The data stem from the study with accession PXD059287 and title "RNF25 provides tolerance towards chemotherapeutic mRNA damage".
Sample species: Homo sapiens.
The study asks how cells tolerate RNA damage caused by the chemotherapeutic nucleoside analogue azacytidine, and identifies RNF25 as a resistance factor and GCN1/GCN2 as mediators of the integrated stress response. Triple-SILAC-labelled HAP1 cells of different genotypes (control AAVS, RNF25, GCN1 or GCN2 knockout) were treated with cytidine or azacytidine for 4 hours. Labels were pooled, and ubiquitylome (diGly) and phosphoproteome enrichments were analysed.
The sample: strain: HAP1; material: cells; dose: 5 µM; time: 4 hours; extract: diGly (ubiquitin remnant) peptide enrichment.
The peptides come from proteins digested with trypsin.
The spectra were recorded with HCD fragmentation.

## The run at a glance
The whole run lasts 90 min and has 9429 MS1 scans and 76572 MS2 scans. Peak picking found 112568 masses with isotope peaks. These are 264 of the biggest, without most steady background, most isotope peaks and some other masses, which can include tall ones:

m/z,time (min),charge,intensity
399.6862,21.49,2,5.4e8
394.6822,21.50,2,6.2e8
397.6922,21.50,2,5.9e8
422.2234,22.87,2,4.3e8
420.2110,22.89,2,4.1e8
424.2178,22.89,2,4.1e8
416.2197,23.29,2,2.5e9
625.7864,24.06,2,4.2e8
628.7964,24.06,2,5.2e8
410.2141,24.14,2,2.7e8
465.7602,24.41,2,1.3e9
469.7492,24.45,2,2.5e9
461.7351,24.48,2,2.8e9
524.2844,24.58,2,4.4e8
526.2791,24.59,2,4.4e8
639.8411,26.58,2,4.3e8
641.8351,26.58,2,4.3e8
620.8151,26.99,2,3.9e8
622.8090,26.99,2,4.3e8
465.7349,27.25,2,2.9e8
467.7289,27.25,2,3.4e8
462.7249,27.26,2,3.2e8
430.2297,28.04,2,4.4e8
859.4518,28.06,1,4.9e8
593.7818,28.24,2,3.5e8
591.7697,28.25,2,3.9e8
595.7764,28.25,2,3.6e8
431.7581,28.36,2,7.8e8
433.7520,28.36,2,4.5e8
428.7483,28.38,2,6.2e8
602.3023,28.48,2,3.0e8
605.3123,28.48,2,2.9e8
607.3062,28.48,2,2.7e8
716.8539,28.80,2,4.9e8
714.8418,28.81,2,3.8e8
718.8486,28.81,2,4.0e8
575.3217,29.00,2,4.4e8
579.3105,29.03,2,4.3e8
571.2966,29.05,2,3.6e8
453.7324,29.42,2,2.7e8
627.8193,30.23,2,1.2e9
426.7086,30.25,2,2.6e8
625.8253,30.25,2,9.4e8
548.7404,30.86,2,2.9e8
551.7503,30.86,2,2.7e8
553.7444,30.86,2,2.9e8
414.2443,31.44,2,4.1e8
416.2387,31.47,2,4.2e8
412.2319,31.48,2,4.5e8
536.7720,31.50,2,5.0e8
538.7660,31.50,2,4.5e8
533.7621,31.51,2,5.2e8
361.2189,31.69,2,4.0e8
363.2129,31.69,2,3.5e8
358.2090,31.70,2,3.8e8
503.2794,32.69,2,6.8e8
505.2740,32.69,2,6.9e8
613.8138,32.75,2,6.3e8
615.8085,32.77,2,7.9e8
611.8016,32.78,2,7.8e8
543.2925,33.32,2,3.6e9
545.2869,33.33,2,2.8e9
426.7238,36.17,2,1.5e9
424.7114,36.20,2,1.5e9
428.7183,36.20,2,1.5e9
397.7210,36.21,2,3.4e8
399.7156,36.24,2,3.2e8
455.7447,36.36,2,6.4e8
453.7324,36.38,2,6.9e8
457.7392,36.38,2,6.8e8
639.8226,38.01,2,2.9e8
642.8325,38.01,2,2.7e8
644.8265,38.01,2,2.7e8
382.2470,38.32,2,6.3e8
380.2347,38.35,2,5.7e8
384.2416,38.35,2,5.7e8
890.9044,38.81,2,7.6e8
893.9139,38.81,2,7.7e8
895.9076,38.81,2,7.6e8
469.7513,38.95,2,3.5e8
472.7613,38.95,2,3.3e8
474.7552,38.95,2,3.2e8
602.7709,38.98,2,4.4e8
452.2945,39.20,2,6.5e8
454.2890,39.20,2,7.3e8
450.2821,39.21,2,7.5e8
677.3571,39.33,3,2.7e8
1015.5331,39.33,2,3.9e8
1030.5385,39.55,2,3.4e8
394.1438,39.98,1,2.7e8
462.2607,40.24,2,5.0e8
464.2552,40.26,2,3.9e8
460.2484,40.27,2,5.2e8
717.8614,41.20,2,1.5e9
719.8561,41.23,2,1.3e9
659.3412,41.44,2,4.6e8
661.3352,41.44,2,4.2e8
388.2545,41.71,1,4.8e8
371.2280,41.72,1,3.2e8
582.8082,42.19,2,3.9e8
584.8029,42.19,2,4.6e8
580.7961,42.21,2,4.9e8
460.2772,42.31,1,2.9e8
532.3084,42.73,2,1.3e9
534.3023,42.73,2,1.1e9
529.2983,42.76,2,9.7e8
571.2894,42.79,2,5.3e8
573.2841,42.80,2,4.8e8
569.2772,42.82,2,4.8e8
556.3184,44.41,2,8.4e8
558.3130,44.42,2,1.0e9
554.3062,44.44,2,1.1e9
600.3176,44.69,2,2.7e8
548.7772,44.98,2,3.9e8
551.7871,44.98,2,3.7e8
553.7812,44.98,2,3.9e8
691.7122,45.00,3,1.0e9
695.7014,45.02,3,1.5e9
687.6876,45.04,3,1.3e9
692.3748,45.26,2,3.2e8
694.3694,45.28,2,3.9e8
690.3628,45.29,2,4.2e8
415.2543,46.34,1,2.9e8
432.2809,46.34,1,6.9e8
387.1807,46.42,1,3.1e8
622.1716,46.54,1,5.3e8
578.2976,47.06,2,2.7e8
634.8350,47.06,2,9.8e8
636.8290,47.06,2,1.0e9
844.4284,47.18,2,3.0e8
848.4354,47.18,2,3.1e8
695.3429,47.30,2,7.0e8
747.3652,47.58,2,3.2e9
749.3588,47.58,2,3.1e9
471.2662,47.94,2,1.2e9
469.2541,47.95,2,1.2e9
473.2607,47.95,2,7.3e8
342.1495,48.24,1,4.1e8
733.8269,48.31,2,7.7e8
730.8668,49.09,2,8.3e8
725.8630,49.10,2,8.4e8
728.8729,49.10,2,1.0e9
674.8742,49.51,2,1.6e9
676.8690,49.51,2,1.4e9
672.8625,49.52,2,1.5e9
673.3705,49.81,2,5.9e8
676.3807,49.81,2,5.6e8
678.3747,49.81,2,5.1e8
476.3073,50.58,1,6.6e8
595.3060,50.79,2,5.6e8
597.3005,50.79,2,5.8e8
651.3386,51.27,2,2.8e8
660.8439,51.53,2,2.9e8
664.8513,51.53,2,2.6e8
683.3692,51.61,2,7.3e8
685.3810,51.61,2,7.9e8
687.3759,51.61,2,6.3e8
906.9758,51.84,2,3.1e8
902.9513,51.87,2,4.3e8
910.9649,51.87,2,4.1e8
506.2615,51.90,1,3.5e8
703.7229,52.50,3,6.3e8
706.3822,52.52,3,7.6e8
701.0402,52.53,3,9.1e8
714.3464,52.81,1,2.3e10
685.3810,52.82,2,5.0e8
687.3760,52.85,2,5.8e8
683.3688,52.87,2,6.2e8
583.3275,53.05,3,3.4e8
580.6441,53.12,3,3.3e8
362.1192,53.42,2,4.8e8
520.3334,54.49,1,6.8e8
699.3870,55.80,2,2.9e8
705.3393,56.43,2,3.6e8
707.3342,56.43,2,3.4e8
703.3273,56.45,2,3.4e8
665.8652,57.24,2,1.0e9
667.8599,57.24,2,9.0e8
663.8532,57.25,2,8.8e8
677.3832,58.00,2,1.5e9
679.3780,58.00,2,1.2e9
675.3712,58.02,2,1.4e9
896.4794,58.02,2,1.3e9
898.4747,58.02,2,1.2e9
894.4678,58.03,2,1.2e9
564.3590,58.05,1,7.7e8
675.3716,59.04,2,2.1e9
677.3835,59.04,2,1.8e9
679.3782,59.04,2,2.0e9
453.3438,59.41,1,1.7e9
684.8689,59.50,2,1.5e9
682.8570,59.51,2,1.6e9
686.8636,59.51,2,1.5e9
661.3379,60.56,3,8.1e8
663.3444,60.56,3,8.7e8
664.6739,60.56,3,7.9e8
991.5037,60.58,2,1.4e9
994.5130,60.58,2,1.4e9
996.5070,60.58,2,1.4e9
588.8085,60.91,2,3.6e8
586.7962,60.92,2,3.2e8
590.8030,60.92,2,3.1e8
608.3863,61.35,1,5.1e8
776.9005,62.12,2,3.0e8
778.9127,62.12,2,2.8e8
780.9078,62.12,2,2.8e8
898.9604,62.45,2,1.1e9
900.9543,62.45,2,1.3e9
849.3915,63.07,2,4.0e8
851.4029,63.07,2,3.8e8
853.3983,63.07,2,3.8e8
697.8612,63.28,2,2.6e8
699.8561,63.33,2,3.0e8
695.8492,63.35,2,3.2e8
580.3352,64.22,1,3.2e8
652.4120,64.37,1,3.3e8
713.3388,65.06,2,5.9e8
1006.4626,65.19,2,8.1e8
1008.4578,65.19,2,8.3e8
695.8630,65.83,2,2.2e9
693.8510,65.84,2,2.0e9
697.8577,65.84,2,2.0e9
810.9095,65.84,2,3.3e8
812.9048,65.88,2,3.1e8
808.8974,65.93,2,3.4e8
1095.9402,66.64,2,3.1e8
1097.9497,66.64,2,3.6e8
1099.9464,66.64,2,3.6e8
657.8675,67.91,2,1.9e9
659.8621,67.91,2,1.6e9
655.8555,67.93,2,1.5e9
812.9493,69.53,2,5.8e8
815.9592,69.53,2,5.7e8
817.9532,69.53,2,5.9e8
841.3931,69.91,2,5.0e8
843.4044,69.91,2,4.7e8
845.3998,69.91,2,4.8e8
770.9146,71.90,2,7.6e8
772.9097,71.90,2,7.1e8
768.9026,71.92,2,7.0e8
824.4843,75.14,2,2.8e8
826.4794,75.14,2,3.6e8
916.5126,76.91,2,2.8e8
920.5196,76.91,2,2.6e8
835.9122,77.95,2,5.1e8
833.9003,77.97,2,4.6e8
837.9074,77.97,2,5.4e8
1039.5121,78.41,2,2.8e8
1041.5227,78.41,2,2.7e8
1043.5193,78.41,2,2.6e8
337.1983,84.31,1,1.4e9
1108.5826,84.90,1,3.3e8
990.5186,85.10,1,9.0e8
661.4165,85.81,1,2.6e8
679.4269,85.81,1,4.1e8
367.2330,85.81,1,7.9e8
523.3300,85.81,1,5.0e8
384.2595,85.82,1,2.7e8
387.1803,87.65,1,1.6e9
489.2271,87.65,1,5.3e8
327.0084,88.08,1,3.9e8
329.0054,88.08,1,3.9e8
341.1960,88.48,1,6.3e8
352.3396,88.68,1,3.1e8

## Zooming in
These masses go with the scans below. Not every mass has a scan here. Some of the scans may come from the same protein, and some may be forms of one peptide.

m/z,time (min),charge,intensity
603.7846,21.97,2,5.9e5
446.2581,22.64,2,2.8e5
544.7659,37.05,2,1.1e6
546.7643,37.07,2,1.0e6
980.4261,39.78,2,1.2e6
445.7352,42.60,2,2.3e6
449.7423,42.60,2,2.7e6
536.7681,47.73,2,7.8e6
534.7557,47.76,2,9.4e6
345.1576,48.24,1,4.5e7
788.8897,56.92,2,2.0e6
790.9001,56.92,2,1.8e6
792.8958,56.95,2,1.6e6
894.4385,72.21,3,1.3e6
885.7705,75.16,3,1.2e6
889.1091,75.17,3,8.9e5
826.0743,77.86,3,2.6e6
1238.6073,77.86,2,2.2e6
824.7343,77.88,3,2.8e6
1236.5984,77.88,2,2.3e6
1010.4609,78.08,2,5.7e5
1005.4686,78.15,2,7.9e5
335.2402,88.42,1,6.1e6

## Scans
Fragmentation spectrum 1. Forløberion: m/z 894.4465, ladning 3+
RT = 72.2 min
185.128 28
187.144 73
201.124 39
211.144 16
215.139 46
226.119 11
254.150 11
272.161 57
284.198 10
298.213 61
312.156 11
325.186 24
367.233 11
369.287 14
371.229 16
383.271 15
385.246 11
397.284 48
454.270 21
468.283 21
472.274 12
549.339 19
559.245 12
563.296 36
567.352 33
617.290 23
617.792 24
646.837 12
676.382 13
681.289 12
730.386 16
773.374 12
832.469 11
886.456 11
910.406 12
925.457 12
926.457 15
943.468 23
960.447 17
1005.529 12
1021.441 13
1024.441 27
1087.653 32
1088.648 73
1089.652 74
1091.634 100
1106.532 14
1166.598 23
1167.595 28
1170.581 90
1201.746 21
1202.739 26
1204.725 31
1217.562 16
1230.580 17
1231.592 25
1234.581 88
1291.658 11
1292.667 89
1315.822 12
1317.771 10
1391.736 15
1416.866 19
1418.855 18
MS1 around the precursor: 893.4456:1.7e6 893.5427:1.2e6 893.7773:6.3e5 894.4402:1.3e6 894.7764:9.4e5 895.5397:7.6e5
Peak labels: {"y1": 185.128, "y5": 681.289, "y7": 910.406, "y8": 1024.441, "y10": 1234.581, "y10 2+": 617.792, "b2": 215.139, "b7": 773.374, "b8": 886.456, "b9": 943.468, "b10": 1106.532, "y3-CH4SO": 325.186, "y5-CH4SO": 617.290, "y8-CH4SO": 960.447, "y10-CH4SO": 1170.581, "b9-H2O": 925.457, "b9-NH3": 926.457, "b11-H2O": 1217.562, "a2": 187.144}
Possible peptides:
1. TIIDNTDLGYEVLPINTQYEGM[Oxidation]R[Label:13C(6)15N(4)] 90%
From: Mitochondrial outer membrane protein SLC25A46 (SLC25A46, Q96AG3)

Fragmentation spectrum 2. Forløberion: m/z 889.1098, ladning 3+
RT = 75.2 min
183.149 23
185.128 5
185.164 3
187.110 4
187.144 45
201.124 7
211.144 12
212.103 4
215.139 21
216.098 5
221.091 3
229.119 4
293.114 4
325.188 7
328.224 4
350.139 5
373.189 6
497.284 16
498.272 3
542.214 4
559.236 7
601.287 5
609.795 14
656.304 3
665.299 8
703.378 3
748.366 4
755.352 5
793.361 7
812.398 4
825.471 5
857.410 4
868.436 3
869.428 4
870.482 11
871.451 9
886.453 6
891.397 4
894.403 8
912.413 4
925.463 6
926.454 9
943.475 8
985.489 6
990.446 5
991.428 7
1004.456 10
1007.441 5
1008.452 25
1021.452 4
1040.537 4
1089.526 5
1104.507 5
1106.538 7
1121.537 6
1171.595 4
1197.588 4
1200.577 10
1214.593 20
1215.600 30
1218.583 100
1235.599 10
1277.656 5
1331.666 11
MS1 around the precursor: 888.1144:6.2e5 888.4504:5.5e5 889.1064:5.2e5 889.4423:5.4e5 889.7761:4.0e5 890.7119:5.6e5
Against scan 1, the neutral mass is about 16.01 Da lighter. The peaks in common include that scan's b2, b8, b9, b10 and y1. Shifted by that mass, divided by the ion's charge: scan 1's y7 to 894.403, y8 to 1008.452, y10 to 1218.583, y10 2+ to 609.795.
Peak labels: {"y1": 185.128, "y3": 373.189, "y5": 665.299, "y6": 793.361, "y7": 894.403, "y8": 1008.452, "y9": 1121.537, "y10": 1218.583, "y10 2+": 609.795, "y11": 1331.666, "b2": 215.139, "b3": 328.224, "b8": 886.453, "b9": 943.475, "b10": 1106.538, "y8-NH3": 991.428, "y9-NH3": 1104.507, "y10-H2O": 1200.577, "y10-NH3 2+": 601.287, "b7-H2O": 755.352, "b8-H2O": 868.436, "b8-NH3": 869.428, "b9-H2O": 925.463, "b9-NH3": 926.454, "a2": 187.144, "int. LP-CO": 183.149, "int. ID-CO": 201.124, "int. LP": 211.144, "int. NT": 216.098, "int. GY": 221.091, "int. ID": 229.119, "int. YE": 293.114, "int. PIN": 325.188}
Possible peptides:
1. TIIDNTDLGYEVLPINTQYEGMR[Label:13C(6)15N(4)] 99%
From: Mitochondrial outer membrane protein SLC25A46 (SLC25A46, Q96AG3)

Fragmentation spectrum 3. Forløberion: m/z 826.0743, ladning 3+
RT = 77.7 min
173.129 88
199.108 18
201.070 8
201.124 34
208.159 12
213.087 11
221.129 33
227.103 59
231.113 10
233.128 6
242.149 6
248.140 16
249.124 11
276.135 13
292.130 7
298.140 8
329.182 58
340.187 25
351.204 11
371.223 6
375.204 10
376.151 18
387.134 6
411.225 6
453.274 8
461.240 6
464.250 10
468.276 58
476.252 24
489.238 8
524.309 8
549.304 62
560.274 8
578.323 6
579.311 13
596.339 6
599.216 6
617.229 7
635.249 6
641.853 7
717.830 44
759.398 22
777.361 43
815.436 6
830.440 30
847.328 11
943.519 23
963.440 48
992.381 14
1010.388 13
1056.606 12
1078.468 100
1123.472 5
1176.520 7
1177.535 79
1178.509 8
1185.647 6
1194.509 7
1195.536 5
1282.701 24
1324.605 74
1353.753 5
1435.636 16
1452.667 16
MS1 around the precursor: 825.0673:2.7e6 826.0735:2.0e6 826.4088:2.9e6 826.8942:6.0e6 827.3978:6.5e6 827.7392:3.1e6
Peak labels: {"y2": 208.159, "y3": 371.223, "y4": 468.276, "y5": 596.339, "y6": 759.398, "y7": 830.440, "y8": 943.519, "y9": 1056.606, "y10": 1185.647, "y11": 1282.701, "y11 2+": 641.853, "y14 2+": 815.436, "b2": 249.124, "b5": 635.249, "b7": 847.328, "b8": 1010.388, "b9": 1123.472, "b10": 1194.509, "y5-NH3": 579.311, "b2-H2O": 231.113, "b8-H2O": 992.381, "a2": 221.129, "int. APE": 298.140, "int. PEI": 340.187, "int. PDY": 376.151, "int. C[+125.0477]GT": 387.134, "int. IAPE": 411.225, "int. PEII": 453.274, "int. IAYQ": 476.252, "int. PDYI": 489.238, "int. PEIIA": 524.309, "int. PDYIA": 560.274}
Possible peptides:
1. TFC[+125.0477]GTPDYIAPEIIAYQPYGK[+4.0251] 90%
From: Protein kinase C alpha type (PRKCA, P17252) (or a close relative)

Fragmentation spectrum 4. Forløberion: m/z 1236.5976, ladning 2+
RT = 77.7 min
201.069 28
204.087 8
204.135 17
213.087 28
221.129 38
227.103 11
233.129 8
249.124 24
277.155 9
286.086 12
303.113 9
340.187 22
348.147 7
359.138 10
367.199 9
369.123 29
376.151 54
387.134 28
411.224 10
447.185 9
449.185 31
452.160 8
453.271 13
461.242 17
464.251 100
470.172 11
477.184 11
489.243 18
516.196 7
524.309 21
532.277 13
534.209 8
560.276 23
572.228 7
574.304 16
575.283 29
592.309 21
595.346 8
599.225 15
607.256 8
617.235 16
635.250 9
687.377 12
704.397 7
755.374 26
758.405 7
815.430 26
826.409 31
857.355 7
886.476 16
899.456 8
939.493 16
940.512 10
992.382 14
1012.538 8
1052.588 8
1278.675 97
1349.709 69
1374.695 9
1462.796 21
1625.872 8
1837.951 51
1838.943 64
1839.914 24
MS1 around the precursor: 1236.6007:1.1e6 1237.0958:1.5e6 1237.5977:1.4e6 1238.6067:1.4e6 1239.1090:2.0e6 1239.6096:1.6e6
Compared with scan 3, the neutral mass is about 4.02 Da lighter. The peaks in common include that scan's b2 and b5. Shifted by that mass: that scan's y2 to 204.135, y3 to 367.199, y4 to 464.251, y5 to 592.309, y6 to 755.374.
Peak labels: {"y2": 204.135, "y3": 367.199, "y4": 464.251, "y5": 592.309, "y6": 755.374, "y7": 826.409, "y8": 939.493, "y9": 1052.588, "y11": 1278.675, "y12": 1349.709, "y13": 1462.796, "y14": 1625.872, "y16": 1837.951, "b2": 249.124, "b3": 477.184, "b4": 534.209, "b5": 635.250, "y5-NH3": 575.283, "b4-H2O": 516.196, "b5-H2O": 617.235, "b8-H2O": 992.382, "a2": 221.129, "a3": 449.185, "a5": 607.256, "int. PD": 213.087, "int. PE": 227.103, "int. YI": 277.155, "int. C[+125.0477]G": 286.086, "int. PEI": 340.187, "int. C[+125.0477]GT-H2O": 369.123, "int. PDY": 376.151, "int. C[+125.0477]GT": 387.134, "int. IAPE": 411.224, "int. PEII": 453.271, "int. PEIIA": 524.309, "int. PDYIA": 560.276, "int. PEIIAY": 687.377, "y16 isotope": 1838.943}
Possible peptides:
1. TFC[+125.0477]GTPDYIAPEIIAYQPYGK 90%
From: Protein kinase C alpha type (PRKCA, P17252) (or a close relative)

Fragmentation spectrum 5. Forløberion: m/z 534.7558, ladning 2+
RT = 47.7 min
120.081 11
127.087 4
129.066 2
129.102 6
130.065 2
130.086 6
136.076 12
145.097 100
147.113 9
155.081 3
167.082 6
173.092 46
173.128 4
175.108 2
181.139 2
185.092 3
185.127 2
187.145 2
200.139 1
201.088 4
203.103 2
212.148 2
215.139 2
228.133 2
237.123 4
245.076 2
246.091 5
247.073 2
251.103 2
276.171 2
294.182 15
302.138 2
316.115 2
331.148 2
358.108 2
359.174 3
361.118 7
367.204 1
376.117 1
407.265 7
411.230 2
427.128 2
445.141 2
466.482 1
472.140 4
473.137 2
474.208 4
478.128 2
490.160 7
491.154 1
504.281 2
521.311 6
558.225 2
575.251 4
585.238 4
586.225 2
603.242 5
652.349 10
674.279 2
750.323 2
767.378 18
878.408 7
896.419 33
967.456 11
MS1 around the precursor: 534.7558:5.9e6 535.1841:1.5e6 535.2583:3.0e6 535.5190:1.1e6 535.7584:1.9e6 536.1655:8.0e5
Peak labels: {"y1": 147.113, "y2": 294.182, "y3": 407.265, "y4": 521.311, "y5": 652.349, "y6": 767.378, "y7": 896.419, "y8": 967.456, "b2": 173.092, "b3": 302.138, "y1-H2O": 129.102, "y1-NH3": 130.086, "y2-H2O": 276.171, "y4-NH3": 504.281, "y7-H2O": 878.408, "b2-H2O": 155.081, "a2": 145.097, "int. NL-CO": 200.139, "int. AE": 201.088, "int. NL": 228.133, "int. ED": 245.076, "int. MN": 246.091, "int. DM": 247.073, "int. AED": 316.115, "int. EDM-H2O": 358.108, "int. MNL": 359.174, "int. DMN": 361.118, "int. EDM": 376.117, "int. EDMN": 490.160, "F immonium": 120.081}
Possible peptides:
1. TAEDMNLFK 99%
From: Acyl-CoA 6-desaturase (FADS2, O95864)

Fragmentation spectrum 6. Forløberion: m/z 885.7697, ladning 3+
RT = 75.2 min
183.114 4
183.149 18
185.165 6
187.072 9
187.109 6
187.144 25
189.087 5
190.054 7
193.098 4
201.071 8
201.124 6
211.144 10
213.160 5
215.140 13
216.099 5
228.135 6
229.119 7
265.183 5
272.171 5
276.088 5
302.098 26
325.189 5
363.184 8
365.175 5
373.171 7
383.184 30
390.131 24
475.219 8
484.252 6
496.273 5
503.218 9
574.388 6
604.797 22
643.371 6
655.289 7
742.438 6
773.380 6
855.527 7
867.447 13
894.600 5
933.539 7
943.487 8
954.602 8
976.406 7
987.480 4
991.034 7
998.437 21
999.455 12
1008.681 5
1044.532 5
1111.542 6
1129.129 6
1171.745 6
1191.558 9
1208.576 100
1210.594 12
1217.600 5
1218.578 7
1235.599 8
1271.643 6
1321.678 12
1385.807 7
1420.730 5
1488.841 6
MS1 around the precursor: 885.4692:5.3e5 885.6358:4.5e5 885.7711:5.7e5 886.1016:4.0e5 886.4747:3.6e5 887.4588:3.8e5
Against scan 2, the neutral mass is about 10.02 Da lighter. Shared peaks include that scan's b2 and b9. Moved by the same mass, divided by the ion's charge: scan 2's y5 to 655.289, y8 to 998.437, y10 to 1208.576, y10 2+ to 604.797.
Peak labels: {"y3": 363.184, "y5": 655.289, "y8": 998.437, "y9": 1111.542, "y10": 1208.576, "y10 2+": 604.797, "y11": 1321.678, "y12": 1420.730, "b2": 215.140, "b7": 773.380, "b9": 943.487, "b11": 1235.599, "y10-NH3": 1191.558, "b11-H2O": 1217.600, "b11-NH3": 1218.578, "a2": 187.144, "int. PIN": 325.189}
Possible peptides:
1. TIIDNTDLGYEVLPINTQYEGMR 90%
From: Mitochondrial outer membrane protein SLC25A46 (SLC25A46, Q96AG3)

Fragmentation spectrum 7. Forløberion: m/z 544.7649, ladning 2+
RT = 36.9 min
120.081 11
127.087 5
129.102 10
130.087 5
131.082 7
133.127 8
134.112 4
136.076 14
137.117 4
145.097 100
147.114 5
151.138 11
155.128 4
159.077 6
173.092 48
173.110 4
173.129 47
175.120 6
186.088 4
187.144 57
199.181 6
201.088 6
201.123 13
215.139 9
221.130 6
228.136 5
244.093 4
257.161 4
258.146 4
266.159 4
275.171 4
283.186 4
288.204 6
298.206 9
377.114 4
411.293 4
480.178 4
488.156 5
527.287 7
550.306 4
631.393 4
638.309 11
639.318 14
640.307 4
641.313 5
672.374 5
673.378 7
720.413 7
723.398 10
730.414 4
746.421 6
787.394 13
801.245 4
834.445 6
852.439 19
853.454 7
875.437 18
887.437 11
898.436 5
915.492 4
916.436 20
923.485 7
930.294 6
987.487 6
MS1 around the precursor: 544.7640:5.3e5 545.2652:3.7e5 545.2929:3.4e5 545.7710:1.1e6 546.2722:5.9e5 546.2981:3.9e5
Compared with scan 5, the neutral mass is about 20.02 Da heavier. Shared peaks include scan 5's b2. Moved by the same mass: scan 5's y5 to 672.374, y6 to 787.394, y7 to 916.436, y8 to 987.487.
Peak labels: {"y1": 151.138, "y2": 298.206, "y3": 411.293, "y5": 672.374, "y6": 787.394, "y7": 916.436, "y8": 987.487, "b2": 173.092, "y1-H2O": 133.127, "y1-NH3": 134.112, "y6-CH4SO": 723.398, "y7-CH4SO": 852.439, "y7-H2O": 898.436, "y8-CH4SO": 923.485, "a2": 145.097, "int. DM[Oxidation]N": 377.114, "F immonium": 120.081}
Possible peptides:
1. TAEDM[Oxidation]NLFK[Label:2H(4)] 99%
From: Acyl-CoA 6-desaturase (FADS2, O95864)

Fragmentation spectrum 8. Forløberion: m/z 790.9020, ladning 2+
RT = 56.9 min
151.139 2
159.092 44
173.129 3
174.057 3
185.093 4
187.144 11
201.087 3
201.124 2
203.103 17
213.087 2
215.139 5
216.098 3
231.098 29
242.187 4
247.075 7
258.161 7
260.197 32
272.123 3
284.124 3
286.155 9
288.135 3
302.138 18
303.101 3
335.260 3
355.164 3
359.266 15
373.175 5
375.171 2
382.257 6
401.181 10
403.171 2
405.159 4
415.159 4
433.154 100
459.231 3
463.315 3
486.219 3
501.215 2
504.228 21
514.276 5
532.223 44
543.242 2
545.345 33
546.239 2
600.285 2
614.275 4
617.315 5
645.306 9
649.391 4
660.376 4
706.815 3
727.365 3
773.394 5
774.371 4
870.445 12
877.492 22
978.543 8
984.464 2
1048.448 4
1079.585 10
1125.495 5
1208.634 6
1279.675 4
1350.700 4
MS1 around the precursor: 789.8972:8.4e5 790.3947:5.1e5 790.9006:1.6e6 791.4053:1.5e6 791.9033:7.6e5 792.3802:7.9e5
Peak labels: {"y1": 151.139, "y3": 335.260, "y4": 463.315, "y5": 649.391, "y7": 877.492, "y8": 978.543, "y9": 1079.585, "y10": 1208.634, "y11": 1279.675, "y12": 1350.700, "b2": 231.098, "b3": 302.138, "b4": 373.175, "b2-H2O": 213.087, "b3-H2O": 284.124, "b4-H2O": 355.164, "a2": 203.103, "int. EAA": 272.123, "int. PMWQ": 543.242, "int. PMWQA": 614.275, "int. PMWQAL": 727.365, "W immonium": 159.092}
Possible peptides:
1. TEAAETTPMWQALK[Label:2H(4)] 99%
From: Adenosine 3'-phospho 5'-phosphosulfate transporter 1 (SLC35B2, Q8TB61)

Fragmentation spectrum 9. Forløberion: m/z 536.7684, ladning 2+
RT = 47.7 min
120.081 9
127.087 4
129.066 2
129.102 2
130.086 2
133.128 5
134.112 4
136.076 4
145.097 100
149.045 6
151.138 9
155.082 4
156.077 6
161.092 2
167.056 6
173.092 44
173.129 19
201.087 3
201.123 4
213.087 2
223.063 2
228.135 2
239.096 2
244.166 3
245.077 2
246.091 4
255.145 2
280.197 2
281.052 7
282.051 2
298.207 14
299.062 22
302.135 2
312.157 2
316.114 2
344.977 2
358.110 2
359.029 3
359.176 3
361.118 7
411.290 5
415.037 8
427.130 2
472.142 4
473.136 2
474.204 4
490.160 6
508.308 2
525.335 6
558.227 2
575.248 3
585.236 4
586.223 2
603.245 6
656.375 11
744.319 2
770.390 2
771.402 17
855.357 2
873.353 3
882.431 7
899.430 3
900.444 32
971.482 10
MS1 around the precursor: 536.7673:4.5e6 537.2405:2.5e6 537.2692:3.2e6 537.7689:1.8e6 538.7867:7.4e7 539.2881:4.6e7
Against scan 5, this peptide measures about 4.03 Da heavier. Recurring here: scan 5's b2 and b3. Moved by the same mass: scan 5's y1 to 151.138, y2 to 298.207, y3 to 411.290, y4 to 525.335, y5 to 656.375.
Peak labels: {"y1": 151.138, "y2": 298.207, "y3": 411.290, "y4": 525.335, "y5": 656.375, "y6": 771.402, "y7": 900.444, "y8": 971.482, "b2": 173.092, "b3": 302.135, "y1-H2O": 133.128, "y1-NH3": 134.112, "y2-H2O": 280.197, "y4-NH3": 508.308, "y7-H2O": 882.431, "b2-H2O": 155.082, "a2": 145.097, "int. AE": 201.087, "int. NL": 228.135, "int. ED": 245.077, "int. MN": 246.091, "int. AED": 316.114, "int. MNL": 359.176, "int. DMN": 361.118, "int. DMNL": 474.204, "int. EDMN": 490.160, "F immonium": 120.081}
Possible peptides:
1. TAEDMNLFK[Label:2H(4)] 99%
From: Acyl-CoA 6-desaturase (FADS2, O95864)

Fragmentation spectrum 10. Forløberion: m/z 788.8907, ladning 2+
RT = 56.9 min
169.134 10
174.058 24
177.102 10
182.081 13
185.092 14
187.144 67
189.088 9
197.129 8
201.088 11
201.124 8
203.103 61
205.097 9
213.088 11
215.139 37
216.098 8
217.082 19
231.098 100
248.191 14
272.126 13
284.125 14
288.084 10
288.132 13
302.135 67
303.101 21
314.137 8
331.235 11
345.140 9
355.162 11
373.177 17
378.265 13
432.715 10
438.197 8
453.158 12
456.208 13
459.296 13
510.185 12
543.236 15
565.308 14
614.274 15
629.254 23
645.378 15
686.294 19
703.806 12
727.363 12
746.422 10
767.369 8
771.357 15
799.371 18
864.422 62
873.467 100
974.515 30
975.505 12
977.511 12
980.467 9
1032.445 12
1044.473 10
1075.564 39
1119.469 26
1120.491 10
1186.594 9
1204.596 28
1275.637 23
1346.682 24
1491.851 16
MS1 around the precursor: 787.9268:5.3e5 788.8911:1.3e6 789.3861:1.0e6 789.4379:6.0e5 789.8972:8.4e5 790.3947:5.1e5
Relative to scan 8, this peptide measures about 4.02 Da lighter. Recurring here: scan 8's b2, b3 and b4. Moved by the same mass: scan 8's y3 to 331.235, y4 to 459.296, y5 to 645.378, y7 to 873.467, y8 to 974.515.
Peak labels: {"y3": 331.235, "y4": 459.296, "y5": 645.378, "y7": 873.467, "y8": 974.515, "y9": 1075.564, "y10": 1204.596, "y11": 1275.637, "y12": 1346.682, "b2": 231.098, "b3": 302.135, "b4": 373.177, "y10-H2O": 1186.594, "b2-H2O": 213.088, "b3-H2O": 284.125, "b4-H2O": 355.162, "b7-H2O": 686.294, "a2": 203.103, "int. EA": 201.088, "int. EAA": 272.126, "int. PMWQA": 614.274, "int. PMWQAL": 727.363}
Possible peptides:
1. TEAAETTPMWQALK 99%
From: Adenosine 3'-phospho 5'-phosphosulfate transporter 1 (SLC35B2, Q8TB61)

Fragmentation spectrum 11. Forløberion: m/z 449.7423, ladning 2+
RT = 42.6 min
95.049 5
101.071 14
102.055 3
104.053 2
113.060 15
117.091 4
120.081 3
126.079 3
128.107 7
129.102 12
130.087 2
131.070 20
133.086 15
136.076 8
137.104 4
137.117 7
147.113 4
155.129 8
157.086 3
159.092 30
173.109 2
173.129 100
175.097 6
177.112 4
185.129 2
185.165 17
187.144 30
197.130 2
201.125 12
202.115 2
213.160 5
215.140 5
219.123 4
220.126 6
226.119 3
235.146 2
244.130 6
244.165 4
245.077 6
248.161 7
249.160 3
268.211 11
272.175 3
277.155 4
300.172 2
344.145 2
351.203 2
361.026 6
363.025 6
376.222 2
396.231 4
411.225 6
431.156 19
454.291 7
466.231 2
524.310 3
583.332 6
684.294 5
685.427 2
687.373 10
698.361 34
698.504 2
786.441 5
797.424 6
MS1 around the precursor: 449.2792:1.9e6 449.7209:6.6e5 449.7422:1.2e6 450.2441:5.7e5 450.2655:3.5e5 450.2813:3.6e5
Peak labels: {"y1": 155.129, "y2": 268.211, "y3": 454.291, "y4": 583.332, "y5": 698.361, "y6": 797.424, "b2": 201.125, "y1-H2O": 137.117, "a2": 173.129, "int. VDE": 344.145, "int. DEW": 431.156, "E immonium": 102.055, "W immonium": 159.092}
Possible peptides:
1. TVDEWIK[Label:13C(6)15N(2)] 99%
From: Protein TALPID3 (KIAA0586, Q9BVV6)

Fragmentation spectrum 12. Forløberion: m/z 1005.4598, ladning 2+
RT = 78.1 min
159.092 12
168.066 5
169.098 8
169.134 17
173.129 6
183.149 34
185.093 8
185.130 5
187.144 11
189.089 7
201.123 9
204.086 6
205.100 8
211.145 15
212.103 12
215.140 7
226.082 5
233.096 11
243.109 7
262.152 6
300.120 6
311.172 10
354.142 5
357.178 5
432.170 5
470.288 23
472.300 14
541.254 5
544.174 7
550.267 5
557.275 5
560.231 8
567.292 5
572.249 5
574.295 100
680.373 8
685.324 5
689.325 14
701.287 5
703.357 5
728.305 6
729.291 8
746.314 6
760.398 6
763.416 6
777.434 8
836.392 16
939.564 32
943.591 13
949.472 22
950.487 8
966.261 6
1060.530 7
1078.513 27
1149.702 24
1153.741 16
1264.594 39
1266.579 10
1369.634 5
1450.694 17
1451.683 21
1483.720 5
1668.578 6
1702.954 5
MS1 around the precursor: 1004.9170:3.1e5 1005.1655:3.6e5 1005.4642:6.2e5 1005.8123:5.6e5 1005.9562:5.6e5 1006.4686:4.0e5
Peak labels: {"y2": 262.152, "y5": 574.295, "y6": 689.325, "y7": 836.392, "y8": 949.472, "y9": 1078.513, "y10": 1264.594, "y11": 1450.694, "b2": 189.089, "b4": 432.170, "b5": 560.231, "b6": 746.314, "y5-NH3": 557.275, "b3-H2O": 300.120, "b6-H2O": 728.305, "b6-NH3": 729.291, "W immonium": 159.092}
Possible peptides:
1. TSENQWWELFDPNTSR 99%
From: Rho GTPase-activating protein 39 (ARHGAP39, Q9C0H5)

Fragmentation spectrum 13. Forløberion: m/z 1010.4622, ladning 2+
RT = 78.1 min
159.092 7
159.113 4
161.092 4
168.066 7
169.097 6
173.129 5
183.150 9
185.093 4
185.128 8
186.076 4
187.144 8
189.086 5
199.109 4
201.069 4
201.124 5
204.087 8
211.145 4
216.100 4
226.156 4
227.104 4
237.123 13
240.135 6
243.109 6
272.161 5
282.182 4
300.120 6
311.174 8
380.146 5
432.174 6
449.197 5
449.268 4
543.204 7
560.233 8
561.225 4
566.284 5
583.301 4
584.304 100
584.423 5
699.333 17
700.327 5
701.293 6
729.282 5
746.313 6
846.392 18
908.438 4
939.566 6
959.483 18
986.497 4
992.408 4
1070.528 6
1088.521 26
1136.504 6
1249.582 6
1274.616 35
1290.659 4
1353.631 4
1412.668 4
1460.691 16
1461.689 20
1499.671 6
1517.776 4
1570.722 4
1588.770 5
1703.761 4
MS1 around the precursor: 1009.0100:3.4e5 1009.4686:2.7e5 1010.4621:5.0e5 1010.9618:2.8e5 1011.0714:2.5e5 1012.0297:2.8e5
Compared with scan 12, this peptide measures about 10.00 Da heavier. Shared peaks include scan 12's b2, b4, b5 and b6. Shifted by that mass: that scan's y2 to 272.161, y5 to 584.304, y6 to 699.333, y7 to 846.392, y8 to 959.483.
Peak labels: {"y1": 185.128, "y2": 272.161, "y5": 584.304, "y6": 699.333, "y7": 846.392, "y8": 959.483, "y9": 1088.521, "y10": 1274.616, "y11": 1460.691, "y12": 1588.770, "b2": 189.086, "b4": 432.174, "b5": 560.233, "b6": 746.313, "y9-H2O": 1070.528, "y12-H2O": 1570.722, "b3-H2O": 300.120, "b5-NH3": 543.204, "b6-NH3": 729.282, "a2": 161.092, "int. NT": 216.100, "int. NQ": 243.109, "W immonium": 159.092, "y11 isotope": 1461.689}
Possible peptides:
1. TSENQWWELFDPNTSR[Label:13C(6)15N(4)] 99%
From: Rho GTPase-activating protein 39 (ARHGAP39, Q9C0H5)

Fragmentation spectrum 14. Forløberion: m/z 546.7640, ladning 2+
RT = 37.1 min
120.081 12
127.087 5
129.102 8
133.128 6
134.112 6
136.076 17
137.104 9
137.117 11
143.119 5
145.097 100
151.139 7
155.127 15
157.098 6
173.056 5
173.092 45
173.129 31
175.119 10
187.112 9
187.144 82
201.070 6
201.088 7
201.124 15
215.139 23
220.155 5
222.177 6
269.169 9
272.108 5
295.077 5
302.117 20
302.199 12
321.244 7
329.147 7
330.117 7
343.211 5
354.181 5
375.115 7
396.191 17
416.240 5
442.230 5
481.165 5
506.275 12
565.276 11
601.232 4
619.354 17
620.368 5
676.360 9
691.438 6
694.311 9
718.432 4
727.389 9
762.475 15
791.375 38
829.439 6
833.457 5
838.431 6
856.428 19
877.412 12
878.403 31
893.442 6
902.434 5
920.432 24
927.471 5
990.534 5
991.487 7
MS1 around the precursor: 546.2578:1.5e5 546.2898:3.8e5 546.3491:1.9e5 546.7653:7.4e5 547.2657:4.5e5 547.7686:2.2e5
Against scan 7, this peptide measures about 4.00 Da heavier. Recurring here: scan 7's b2. Shifted by that mass: scan 7's y2 to 302.199, y5 to 676.360, y7 to 920.432.
Peak labels: {"y1": 155.127, "y2": 302.199, "y5": 676.360, "y7": 920.432, "b2": 173.092, "y1-H2O": 137.117, "y6-CH4SO": 727.389, "y7-CH4SO": 856.428, "y8-CH4SO": 927.471, "a2": 145.097, "F immonium": 120.081}
Possible peptides:
1. TAEDM[Oxidation]NLFK[Label:13C(6)15N(2)] 99%
From: Acyl-CoA 6-desaturase (FADS2, O95864)

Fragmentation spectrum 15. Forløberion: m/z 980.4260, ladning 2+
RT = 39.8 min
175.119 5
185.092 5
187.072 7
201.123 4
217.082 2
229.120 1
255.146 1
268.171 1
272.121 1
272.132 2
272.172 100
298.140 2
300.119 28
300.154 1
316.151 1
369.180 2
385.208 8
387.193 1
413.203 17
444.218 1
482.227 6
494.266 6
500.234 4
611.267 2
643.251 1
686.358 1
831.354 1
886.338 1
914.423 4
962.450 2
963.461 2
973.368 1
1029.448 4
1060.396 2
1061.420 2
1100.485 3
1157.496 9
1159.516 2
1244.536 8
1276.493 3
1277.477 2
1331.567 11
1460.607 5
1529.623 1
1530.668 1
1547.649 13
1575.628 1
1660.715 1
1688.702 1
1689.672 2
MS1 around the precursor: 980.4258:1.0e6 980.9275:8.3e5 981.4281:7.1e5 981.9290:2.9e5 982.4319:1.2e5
Peak labels: {"y1": 175.119, "y2": 272.172, "y3": 387.193, "y4": 444.218, "y5": 686.358, "y6": 914.423, "y7": 1029.448, "y8": 1100.485, "y9": 1157.496, "y10": 1244.536, "y11": 1331.567, "y12": 1460.607, "y13": 1547.649, "y14": 1660.715, "b2": 185.092, "b3": 300.119, "b4": 413.203, "b5": 500.234, "y2-NH3": 255.146, "y13-H2O": 1529.623, "b5-H2O": 482.227, "b6-H2O": 611.267, "a3": 272.121, "a4": 385.208, "int. AD": 187.072, "int. IS": 201.123, "int. SE": 217.082, "int. DI": 229.120, "int. DIS-H2O": 298.140, "int. ADI": 300.154, "int. DIS": 316.151, "int. DC[+125.0477]K[+114.0429]G": 643.251}
Possible peptides:
1. [+42.0106]-AADISESSGADC[+125.0477]K[+114.0429]GDPR 90%
From: Density-regulated protein (DENR, O43583)

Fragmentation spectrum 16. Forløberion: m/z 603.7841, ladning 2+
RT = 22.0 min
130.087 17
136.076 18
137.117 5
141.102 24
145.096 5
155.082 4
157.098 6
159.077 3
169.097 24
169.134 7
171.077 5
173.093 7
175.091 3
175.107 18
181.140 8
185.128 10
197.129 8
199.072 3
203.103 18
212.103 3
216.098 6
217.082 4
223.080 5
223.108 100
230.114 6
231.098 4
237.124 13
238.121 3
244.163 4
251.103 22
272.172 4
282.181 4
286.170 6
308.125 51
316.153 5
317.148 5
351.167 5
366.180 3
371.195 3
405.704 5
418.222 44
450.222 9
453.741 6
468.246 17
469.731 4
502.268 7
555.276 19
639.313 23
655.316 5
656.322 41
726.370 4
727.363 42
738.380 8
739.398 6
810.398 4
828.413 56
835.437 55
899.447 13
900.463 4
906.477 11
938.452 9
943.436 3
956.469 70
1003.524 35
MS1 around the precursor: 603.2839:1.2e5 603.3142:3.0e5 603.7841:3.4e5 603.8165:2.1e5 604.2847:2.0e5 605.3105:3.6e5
Peak labels: {"y1": 185.128, "y3": 371.195, "y4": 468.246, "y5": 555.276, "y6": 656.322, "y7": 727.363, "y8": 828.413, "y9": 899.447, "y10": 956.469, "b2": 251.103, "b3": 308.125, "y8-H2O": 810.398, "y8-H2O 2+": 405.704, "y10-H2O": 938.452, "y10-H2O 2+": 469.731, "a2": 223.108, "int. AT-CO": 145.096, "int. PG": 155.082, "int. AT": 173.093, "int. GAT-H2O": 212.103, "int. GAT": 230.114, "Y immonium": 136.076}
Possible peptides:
1. SYGATATSPGER[Label:13C(6)15N(4)] 99%
From: Adenosine 3'-phospho 5'-phosphosulfate transporter 1 (SLC35B2, Q8TB61)

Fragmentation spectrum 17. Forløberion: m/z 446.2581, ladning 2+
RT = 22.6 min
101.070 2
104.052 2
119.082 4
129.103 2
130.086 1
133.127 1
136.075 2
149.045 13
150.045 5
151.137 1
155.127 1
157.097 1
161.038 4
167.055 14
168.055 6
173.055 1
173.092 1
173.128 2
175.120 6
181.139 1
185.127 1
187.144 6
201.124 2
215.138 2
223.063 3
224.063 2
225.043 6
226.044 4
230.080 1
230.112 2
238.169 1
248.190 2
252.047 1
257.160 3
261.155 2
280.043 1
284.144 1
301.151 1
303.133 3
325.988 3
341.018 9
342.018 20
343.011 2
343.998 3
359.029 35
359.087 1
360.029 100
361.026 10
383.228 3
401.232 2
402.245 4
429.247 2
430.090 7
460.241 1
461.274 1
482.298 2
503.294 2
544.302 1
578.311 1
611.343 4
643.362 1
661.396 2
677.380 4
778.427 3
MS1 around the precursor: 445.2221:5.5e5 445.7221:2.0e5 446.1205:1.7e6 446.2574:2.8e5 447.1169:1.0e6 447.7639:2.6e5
Peak labels: {"y1": 151.137, "y2": 248.190, "y5": 578.311, "y6": 677.380, "y7": 778.427, "b2": 215.138, "y1-H2O": 133.127, "a2": 187.144}
Possible peptides:
1. LTVENSPK[Label:2H(4)] 70%
From: Density-regulated protein (DENR, O43583), if the peptide is right

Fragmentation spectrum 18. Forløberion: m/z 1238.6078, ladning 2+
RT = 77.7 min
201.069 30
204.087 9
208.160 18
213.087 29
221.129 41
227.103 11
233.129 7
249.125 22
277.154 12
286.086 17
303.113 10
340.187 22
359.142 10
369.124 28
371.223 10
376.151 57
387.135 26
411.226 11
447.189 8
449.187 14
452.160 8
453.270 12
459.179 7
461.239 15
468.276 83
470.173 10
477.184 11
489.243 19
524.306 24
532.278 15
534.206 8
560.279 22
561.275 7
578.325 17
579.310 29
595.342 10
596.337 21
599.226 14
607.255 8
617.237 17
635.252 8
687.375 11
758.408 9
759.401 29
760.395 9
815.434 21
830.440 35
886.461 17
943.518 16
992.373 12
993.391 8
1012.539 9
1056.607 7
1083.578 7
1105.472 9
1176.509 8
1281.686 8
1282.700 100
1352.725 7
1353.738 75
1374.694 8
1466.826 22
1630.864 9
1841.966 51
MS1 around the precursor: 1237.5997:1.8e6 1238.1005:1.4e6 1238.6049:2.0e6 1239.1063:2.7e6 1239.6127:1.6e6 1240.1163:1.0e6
Same neutral mass as scan 3, at another charge and at about the same time. Shared peaks include scan 3's y3, y4, y5, y6, y7, y8, y9 and y11.
Peak labels: {"y2": 208.160, "y3": 371.223, "y4": 468.276, "y5": 596.337, "y6": 759.401, "y7": 830.440, "y8": 943.518, "y9": 1056.607, "y11": 1282.700, "y12": 1353.738, "y13": 1466.826, "y16": 1841.966, "b2": 249.125, "b3": 477.184, "b4": 534.206, "b5": 635.252, "y5-NH3": 579.310, "b5-H2O": 617.237, "b8-H2O": 992.373, "b9-H2O": 1105.472, "b10-H2O": 1176.509, "a2": 221.129, "a3": 449.187, "a5": 607.255, "int. PD": 213.087, "int. PE": 227.103, "int. YI": 277.154, "int. C[+125.0477]G": 286.086, "int. PEI": 340.187, "int. C[+125.0477]GT-H2O": 369.124, "int. PDY": 376.151, "int. C[+125.0477]GT": 387.135, "int. IAPE": 411.226, "int. PEII": 453.270, "int. PEIIA": 524.306, "int. PEIIAY": 687.375}
Possible peptides:
1. TFC[+125.0477]GTPDYIAPEIIAYQPYGK[+4.0251] 90%
From: Protein kinase C alpha type (PRKCA, P17252) (or a close relative)

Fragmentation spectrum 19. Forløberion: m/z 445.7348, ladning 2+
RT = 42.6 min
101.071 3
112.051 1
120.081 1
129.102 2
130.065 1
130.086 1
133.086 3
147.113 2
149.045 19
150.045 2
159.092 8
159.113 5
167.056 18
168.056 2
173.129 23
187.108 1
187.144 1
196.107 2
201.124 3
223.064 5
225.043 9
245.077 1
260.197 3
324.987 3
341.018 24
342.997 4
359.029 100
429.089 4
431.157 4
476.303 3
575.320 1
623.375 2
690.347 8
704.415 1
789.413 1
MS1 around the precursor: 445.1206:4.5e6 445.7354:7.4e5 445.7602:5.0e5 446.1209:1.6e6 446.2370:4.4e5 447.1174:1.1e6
Relative to scan 11, this peptide measures about 8.01 Da lighter. The peaks in common include scan 11's b2. Shifted by that mass: scan 11's y1 to 147.113, y2 to 260.197, y4 to 575.320, y5 to 690.347, y6 to 789.413.
Peak labels: {"y1": 147.113, "y2": 260.197, "y4": 575.320, "y5": 690.347, "y6": 789.413, "b2": 201.124, "y1-H2O": 129.102, "y1-NH3": 130.086, "a2": 173.129, "W immonium": 159.092}
Possible peptides:
1. TVDEWIK 99%
From: Protein TALPID3 (KIAA0586, Q9BVV6)

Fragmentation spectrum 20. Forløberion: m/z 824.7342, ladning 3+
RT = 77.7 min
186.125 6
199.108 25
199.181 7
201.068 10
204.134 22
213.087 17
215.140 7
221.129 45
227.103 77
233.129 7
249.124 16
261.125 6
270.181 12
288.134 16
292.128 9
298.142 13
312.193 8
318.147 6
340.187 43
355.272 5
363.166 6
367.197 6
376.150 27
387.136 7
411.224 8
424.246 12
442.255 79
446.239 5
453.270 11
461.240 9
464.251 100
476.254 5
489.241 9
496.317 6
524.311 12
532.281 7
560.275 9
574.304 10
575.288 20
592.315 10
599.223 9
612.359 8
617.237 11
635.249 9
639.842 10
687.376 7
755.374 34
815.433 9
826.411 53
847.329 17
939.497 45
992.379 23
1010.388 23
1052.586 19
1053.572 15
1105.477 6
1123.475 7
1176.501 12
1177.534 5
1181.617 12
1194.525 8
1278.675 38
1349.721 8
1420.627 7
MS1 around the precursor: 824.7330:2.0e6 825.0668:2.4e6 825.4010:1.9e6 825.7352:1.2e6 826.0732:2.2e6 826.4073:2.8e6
The same neutral mass as scan 4, at another charge and at about the same time. The peaks in common include scan 4's y4, y5, y6, y7, y8, y9, y11 and y12.
Peak labels: {"y2": 204.134, "y3": 367.197, "y4": 464.251, "y5": 592.315, "y6": 755.374, "y7": 826.411, "y8": 939.497, "y9": 1052.586, "y10": 1181.617, "y11": 1278.675, "y11 2+": 639.842, "y12": 1349.721, "b2": 249.124, "b5": 635.249, "b7": 847.329, "b8": 1010.388, "b9": 1123.475, "b10": 1194.525, "b12": 1420.627, "y2-H2O": 186.125, "y4-H2O": 446.239, "y5-NH3": 575.288, "b5-H2O": 617.237, "b8-H2O": 992.379, "b9-H2O": 1105.477, "b10-H2O": 1176.501, "a2": 221.129, "int. TP": 199.108, "int. PD": 213.087, "int. PE": 227.103, "int. PY-CO": 233.129, "int. PY": 261.125, "int. YQ": 292.128, "int. APE": 298.142, "int. PYG": 318.147, "int. PEI": 340.187, "int. AYQ": 363.166, "int. PDY": 376.150, "int. C[+125.0477]GT": 387.136, "int. IAPE": 411.224, "int. PEII": 453.270, "int. IAYQ": 476.254, "int. PEIIA": 524.311, "int. PDYIA": 560.275, "int. PEIIAY": 687.376}
Possible peptides:
1. TFC[+125.0477]GTPDYIAPEIIAYQPYGK 90%
From: Protein kinase C alpha type (PRKCA, P17252) (or a close relative)

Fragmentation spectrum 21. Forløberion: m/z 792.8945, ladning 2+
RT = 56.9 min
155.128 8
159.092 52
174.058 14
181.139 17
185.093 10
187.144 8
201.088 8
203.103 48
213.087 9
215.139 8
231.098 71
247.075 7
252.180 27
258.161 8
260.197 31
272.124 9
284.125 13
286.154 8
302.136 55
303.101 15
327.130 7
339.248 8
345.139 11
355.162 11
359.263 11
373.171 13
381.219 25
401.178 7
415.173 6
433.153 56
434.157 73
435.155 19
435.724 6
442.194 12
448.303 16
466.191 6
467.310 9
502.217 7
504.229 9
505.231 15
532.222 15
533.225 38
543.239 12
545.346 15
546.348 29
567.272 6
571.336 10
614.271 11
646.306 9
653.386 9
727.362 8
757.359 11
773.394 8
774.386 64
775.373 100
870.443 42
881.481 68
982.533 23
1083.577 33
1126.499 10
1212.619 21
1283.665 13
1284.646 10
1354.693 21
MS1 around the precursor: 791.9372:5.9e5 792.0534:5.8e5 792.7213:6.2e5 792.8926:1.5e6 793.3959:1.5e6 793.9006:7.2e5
Relative to scan 10, this peptide measures about 8.01 Da heavier. The peaks in common include that scan's b2, b3 and b4. Moved by the same mass: scan 10's y3 to 339.248, y4 to 467.310, y5 to 653.386, y7 to 881.481, y8 to 982.533.
Peak labels: {"y1": 155.128, "y3": 339.248, "y4": 467.310, "y5": 653.386, "y7": 881.481, "y8": 982.533, "y9": 1083.577, "y10": 1212.619, "y11": 1283.665, "y12": 1354.693, "b2": 231.098, "b3": 302.136, "b4": 373.171, "b5": 502.217, "b2-H2O": 213.087, "b3-H2O": 284.125, "b4-H2O": 355.162, "a2": 203.103, "int. EAA": 272.124, "int. PMWQ": 543.239, "int. PMWQAL": 727.362, "W immonium": 159.092}
Possible peptides:
1. TEAAETTPMWQALK[Label:13C(6)15N(2)] 99%
From: Adenosine 3'-phospho 5'-phosphosulfate transporter 1 (SLC35B2, Q8TB61)

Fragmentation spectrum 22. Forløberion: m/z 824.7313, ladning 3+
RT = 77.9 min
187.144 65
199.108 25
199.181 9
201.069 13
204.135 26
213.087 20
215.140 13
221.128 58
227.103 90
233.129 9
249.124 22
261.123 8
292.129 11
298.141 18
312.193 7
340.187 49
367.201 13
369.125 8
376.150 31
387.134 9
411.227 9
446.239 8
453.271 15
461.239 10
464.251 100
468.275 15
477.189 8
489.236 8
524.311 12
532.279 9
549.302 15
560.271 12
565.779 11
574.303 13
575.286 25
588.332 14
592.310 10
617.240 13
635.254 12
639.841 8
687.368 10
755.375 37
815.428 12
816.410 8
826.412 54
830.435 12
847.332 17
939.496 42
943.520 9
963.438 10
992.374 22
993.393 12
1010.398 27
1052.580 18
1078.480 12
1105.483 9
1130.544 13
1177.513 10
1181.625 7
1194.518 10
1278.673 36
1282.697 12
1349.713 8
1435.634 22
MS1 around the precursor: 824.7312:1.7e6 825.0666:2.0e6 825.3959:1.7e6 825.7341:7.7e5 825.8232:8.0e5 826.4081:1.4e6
The same neutral mass as scan 4, at another charge and at about the same time. The peaks in common include scan 4's y4, y5, y6, y7, y8, y9, y11 and y12.
Peak labels: {"y2": 204.135, "y3": 367.201, "y4": 464.251, "y5": 592.310, "y6": 755.375, "y7": 826.412, "y8": 939.496, "y9": 1052.580, "y10": 1181.625, "y11": 1278.673, "y11 2+": 639.841, "y12": 1349.713, "b2": 249.124, "b5": 635.254, "b7": 847.332, "b8": 1010.398, "b10": 1194.518, "y4-H2O": 446.239, "y5-NH3": 575.286, "b5-H2O": 617.240, "a2": 221.128, "int. TP": 199.108, "int. PD": 213.087, "int. PE": 227.103, "int. PY-CO": 233.129, "int. PY": 261.123, "int. YQ": 292.129, "int. APE": 298.141, "int. PEI": 340.187, "int. C[+125.0477]GT-H2O": 369.125, "int. PDY": 376.150, "int. C[+125.0477]GT": 387.134, "int. IAPE": 411.227, "int. PEII": 453.271, "int. PDYI": 489.236, "int. PEIIA": 524.311, "int. PDYIA": 560.271, "int. PEIIAY": 687.368}
Possible peptides:
1. TFC[+125.0477]GTPDYIAPEIIAYQPYGK 90%
From: Protein kinase C alpha type (PRKCA, P17252) (or a close relative)

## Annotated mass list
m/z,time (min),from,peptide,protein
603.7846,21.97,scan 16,SYGATATSPGER[Label:13C(6)15N(4)],SLC35B2
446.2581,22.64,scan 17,LTVENSPK[Label:2H(4)] (uncertain),"DENR, if the peptide is right"
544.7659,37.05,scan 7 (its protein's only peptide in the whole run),TAEDM[Oxidation]NLFK[Label:2H(4)],FADS2 (rests on one peptide)
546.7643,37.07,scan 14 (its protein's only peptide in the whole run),TAEDM[Oxidation]NLFK[Label:13C(6)15N(2)],FADS2 (rests on one peptide)
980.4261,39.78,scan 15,[+42.0106]-AADISESSGADC[+125.0477]K[+114.0429]GDPR,DENR
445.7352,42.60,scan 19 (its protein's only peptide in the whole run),TVDEWIK,KIAA0586 (rests on one peptide)
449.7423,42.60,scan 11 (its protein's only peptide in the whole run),TVDEWIK[Label:13C(6)15N(2)],KIAA0586 (rests on one peptide)
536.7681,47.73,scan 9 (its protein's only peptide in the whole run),TAEDMNLFK[Label:2H(4)],FADS2 (rests on one peptide)
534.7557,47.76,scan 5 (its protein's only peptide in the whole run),TAEDMNLFK,FADS2 (rests on one peptide)
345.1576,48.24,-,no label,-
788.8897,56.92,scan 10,TEAAETTPMWQALK,SLC35B2
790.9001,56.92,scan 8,TEAAETTPMWQALK[Label:2H(4)],SLC35B2
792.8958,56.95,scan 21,TEAAETTPMWQALK[Label:13C(6)15N(2)],SLC35B2
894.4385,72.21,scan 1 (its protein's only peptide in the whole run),TIIDNTDLGYEVLPINTQYEGM[Oxidation]R[Label:13C(6)15N(4)],SLC25A46 (rests on one peptide)
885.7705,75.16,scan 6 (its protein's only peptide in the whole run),TIIDNTDLGYEVLPINTQYEGMR,SLC25A46 (rests on one peptide)
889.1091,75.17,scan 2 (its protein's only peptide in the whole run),TIIDNTDLGYEVLPINTQYEGMR[Label:13C(6)15N(4)],SLC25A46 (rests on one peptide)
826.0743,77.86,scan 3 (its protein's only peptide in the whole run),TFC[+125.0477]GTPDYIAPEIIAYQPYGK[+4.0251],PRKCA (or a close relative) (rests on one peptide)
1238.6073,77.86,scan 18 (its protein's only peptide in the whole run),TFC[+125.0477]GTPDYIAPEIIAYQPYGK[+4.0251],PRKCA (or a close relative) (rests on one peptide)
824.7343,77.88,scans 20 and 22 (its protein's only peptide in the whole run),TFC[+125.0477]GTPDYIAPEIIAYQPYGK,PRKCA (or a close relative) (rests on one peptide)
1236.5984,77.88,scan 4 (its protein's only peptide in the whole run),TFC[+125.0477]GTPDYIAPEIIAYQPYGK,PRKCA (or a close relative) (rests on one peptide)
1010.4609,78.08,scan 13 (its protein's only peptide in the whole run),TSENQWWELFDPNTSR[Label:13C(6)15N(4)],ARHGAP39 (rests on one peptide)
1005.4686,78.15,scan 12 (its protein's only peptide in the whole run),TSENQWWELFDPNTSR,ARHGAP39 (rests on one peptide)
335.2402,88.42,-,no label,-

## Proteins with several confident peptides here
- Scans 8, 10, 16 and 21: 2 peptides of Adenosine 3'-phospho 5'-phosphosulfate transporter 1 (SLC35B2, Q8TB61). These scans cover residues 98-111 and 137-148 of its 432 residues.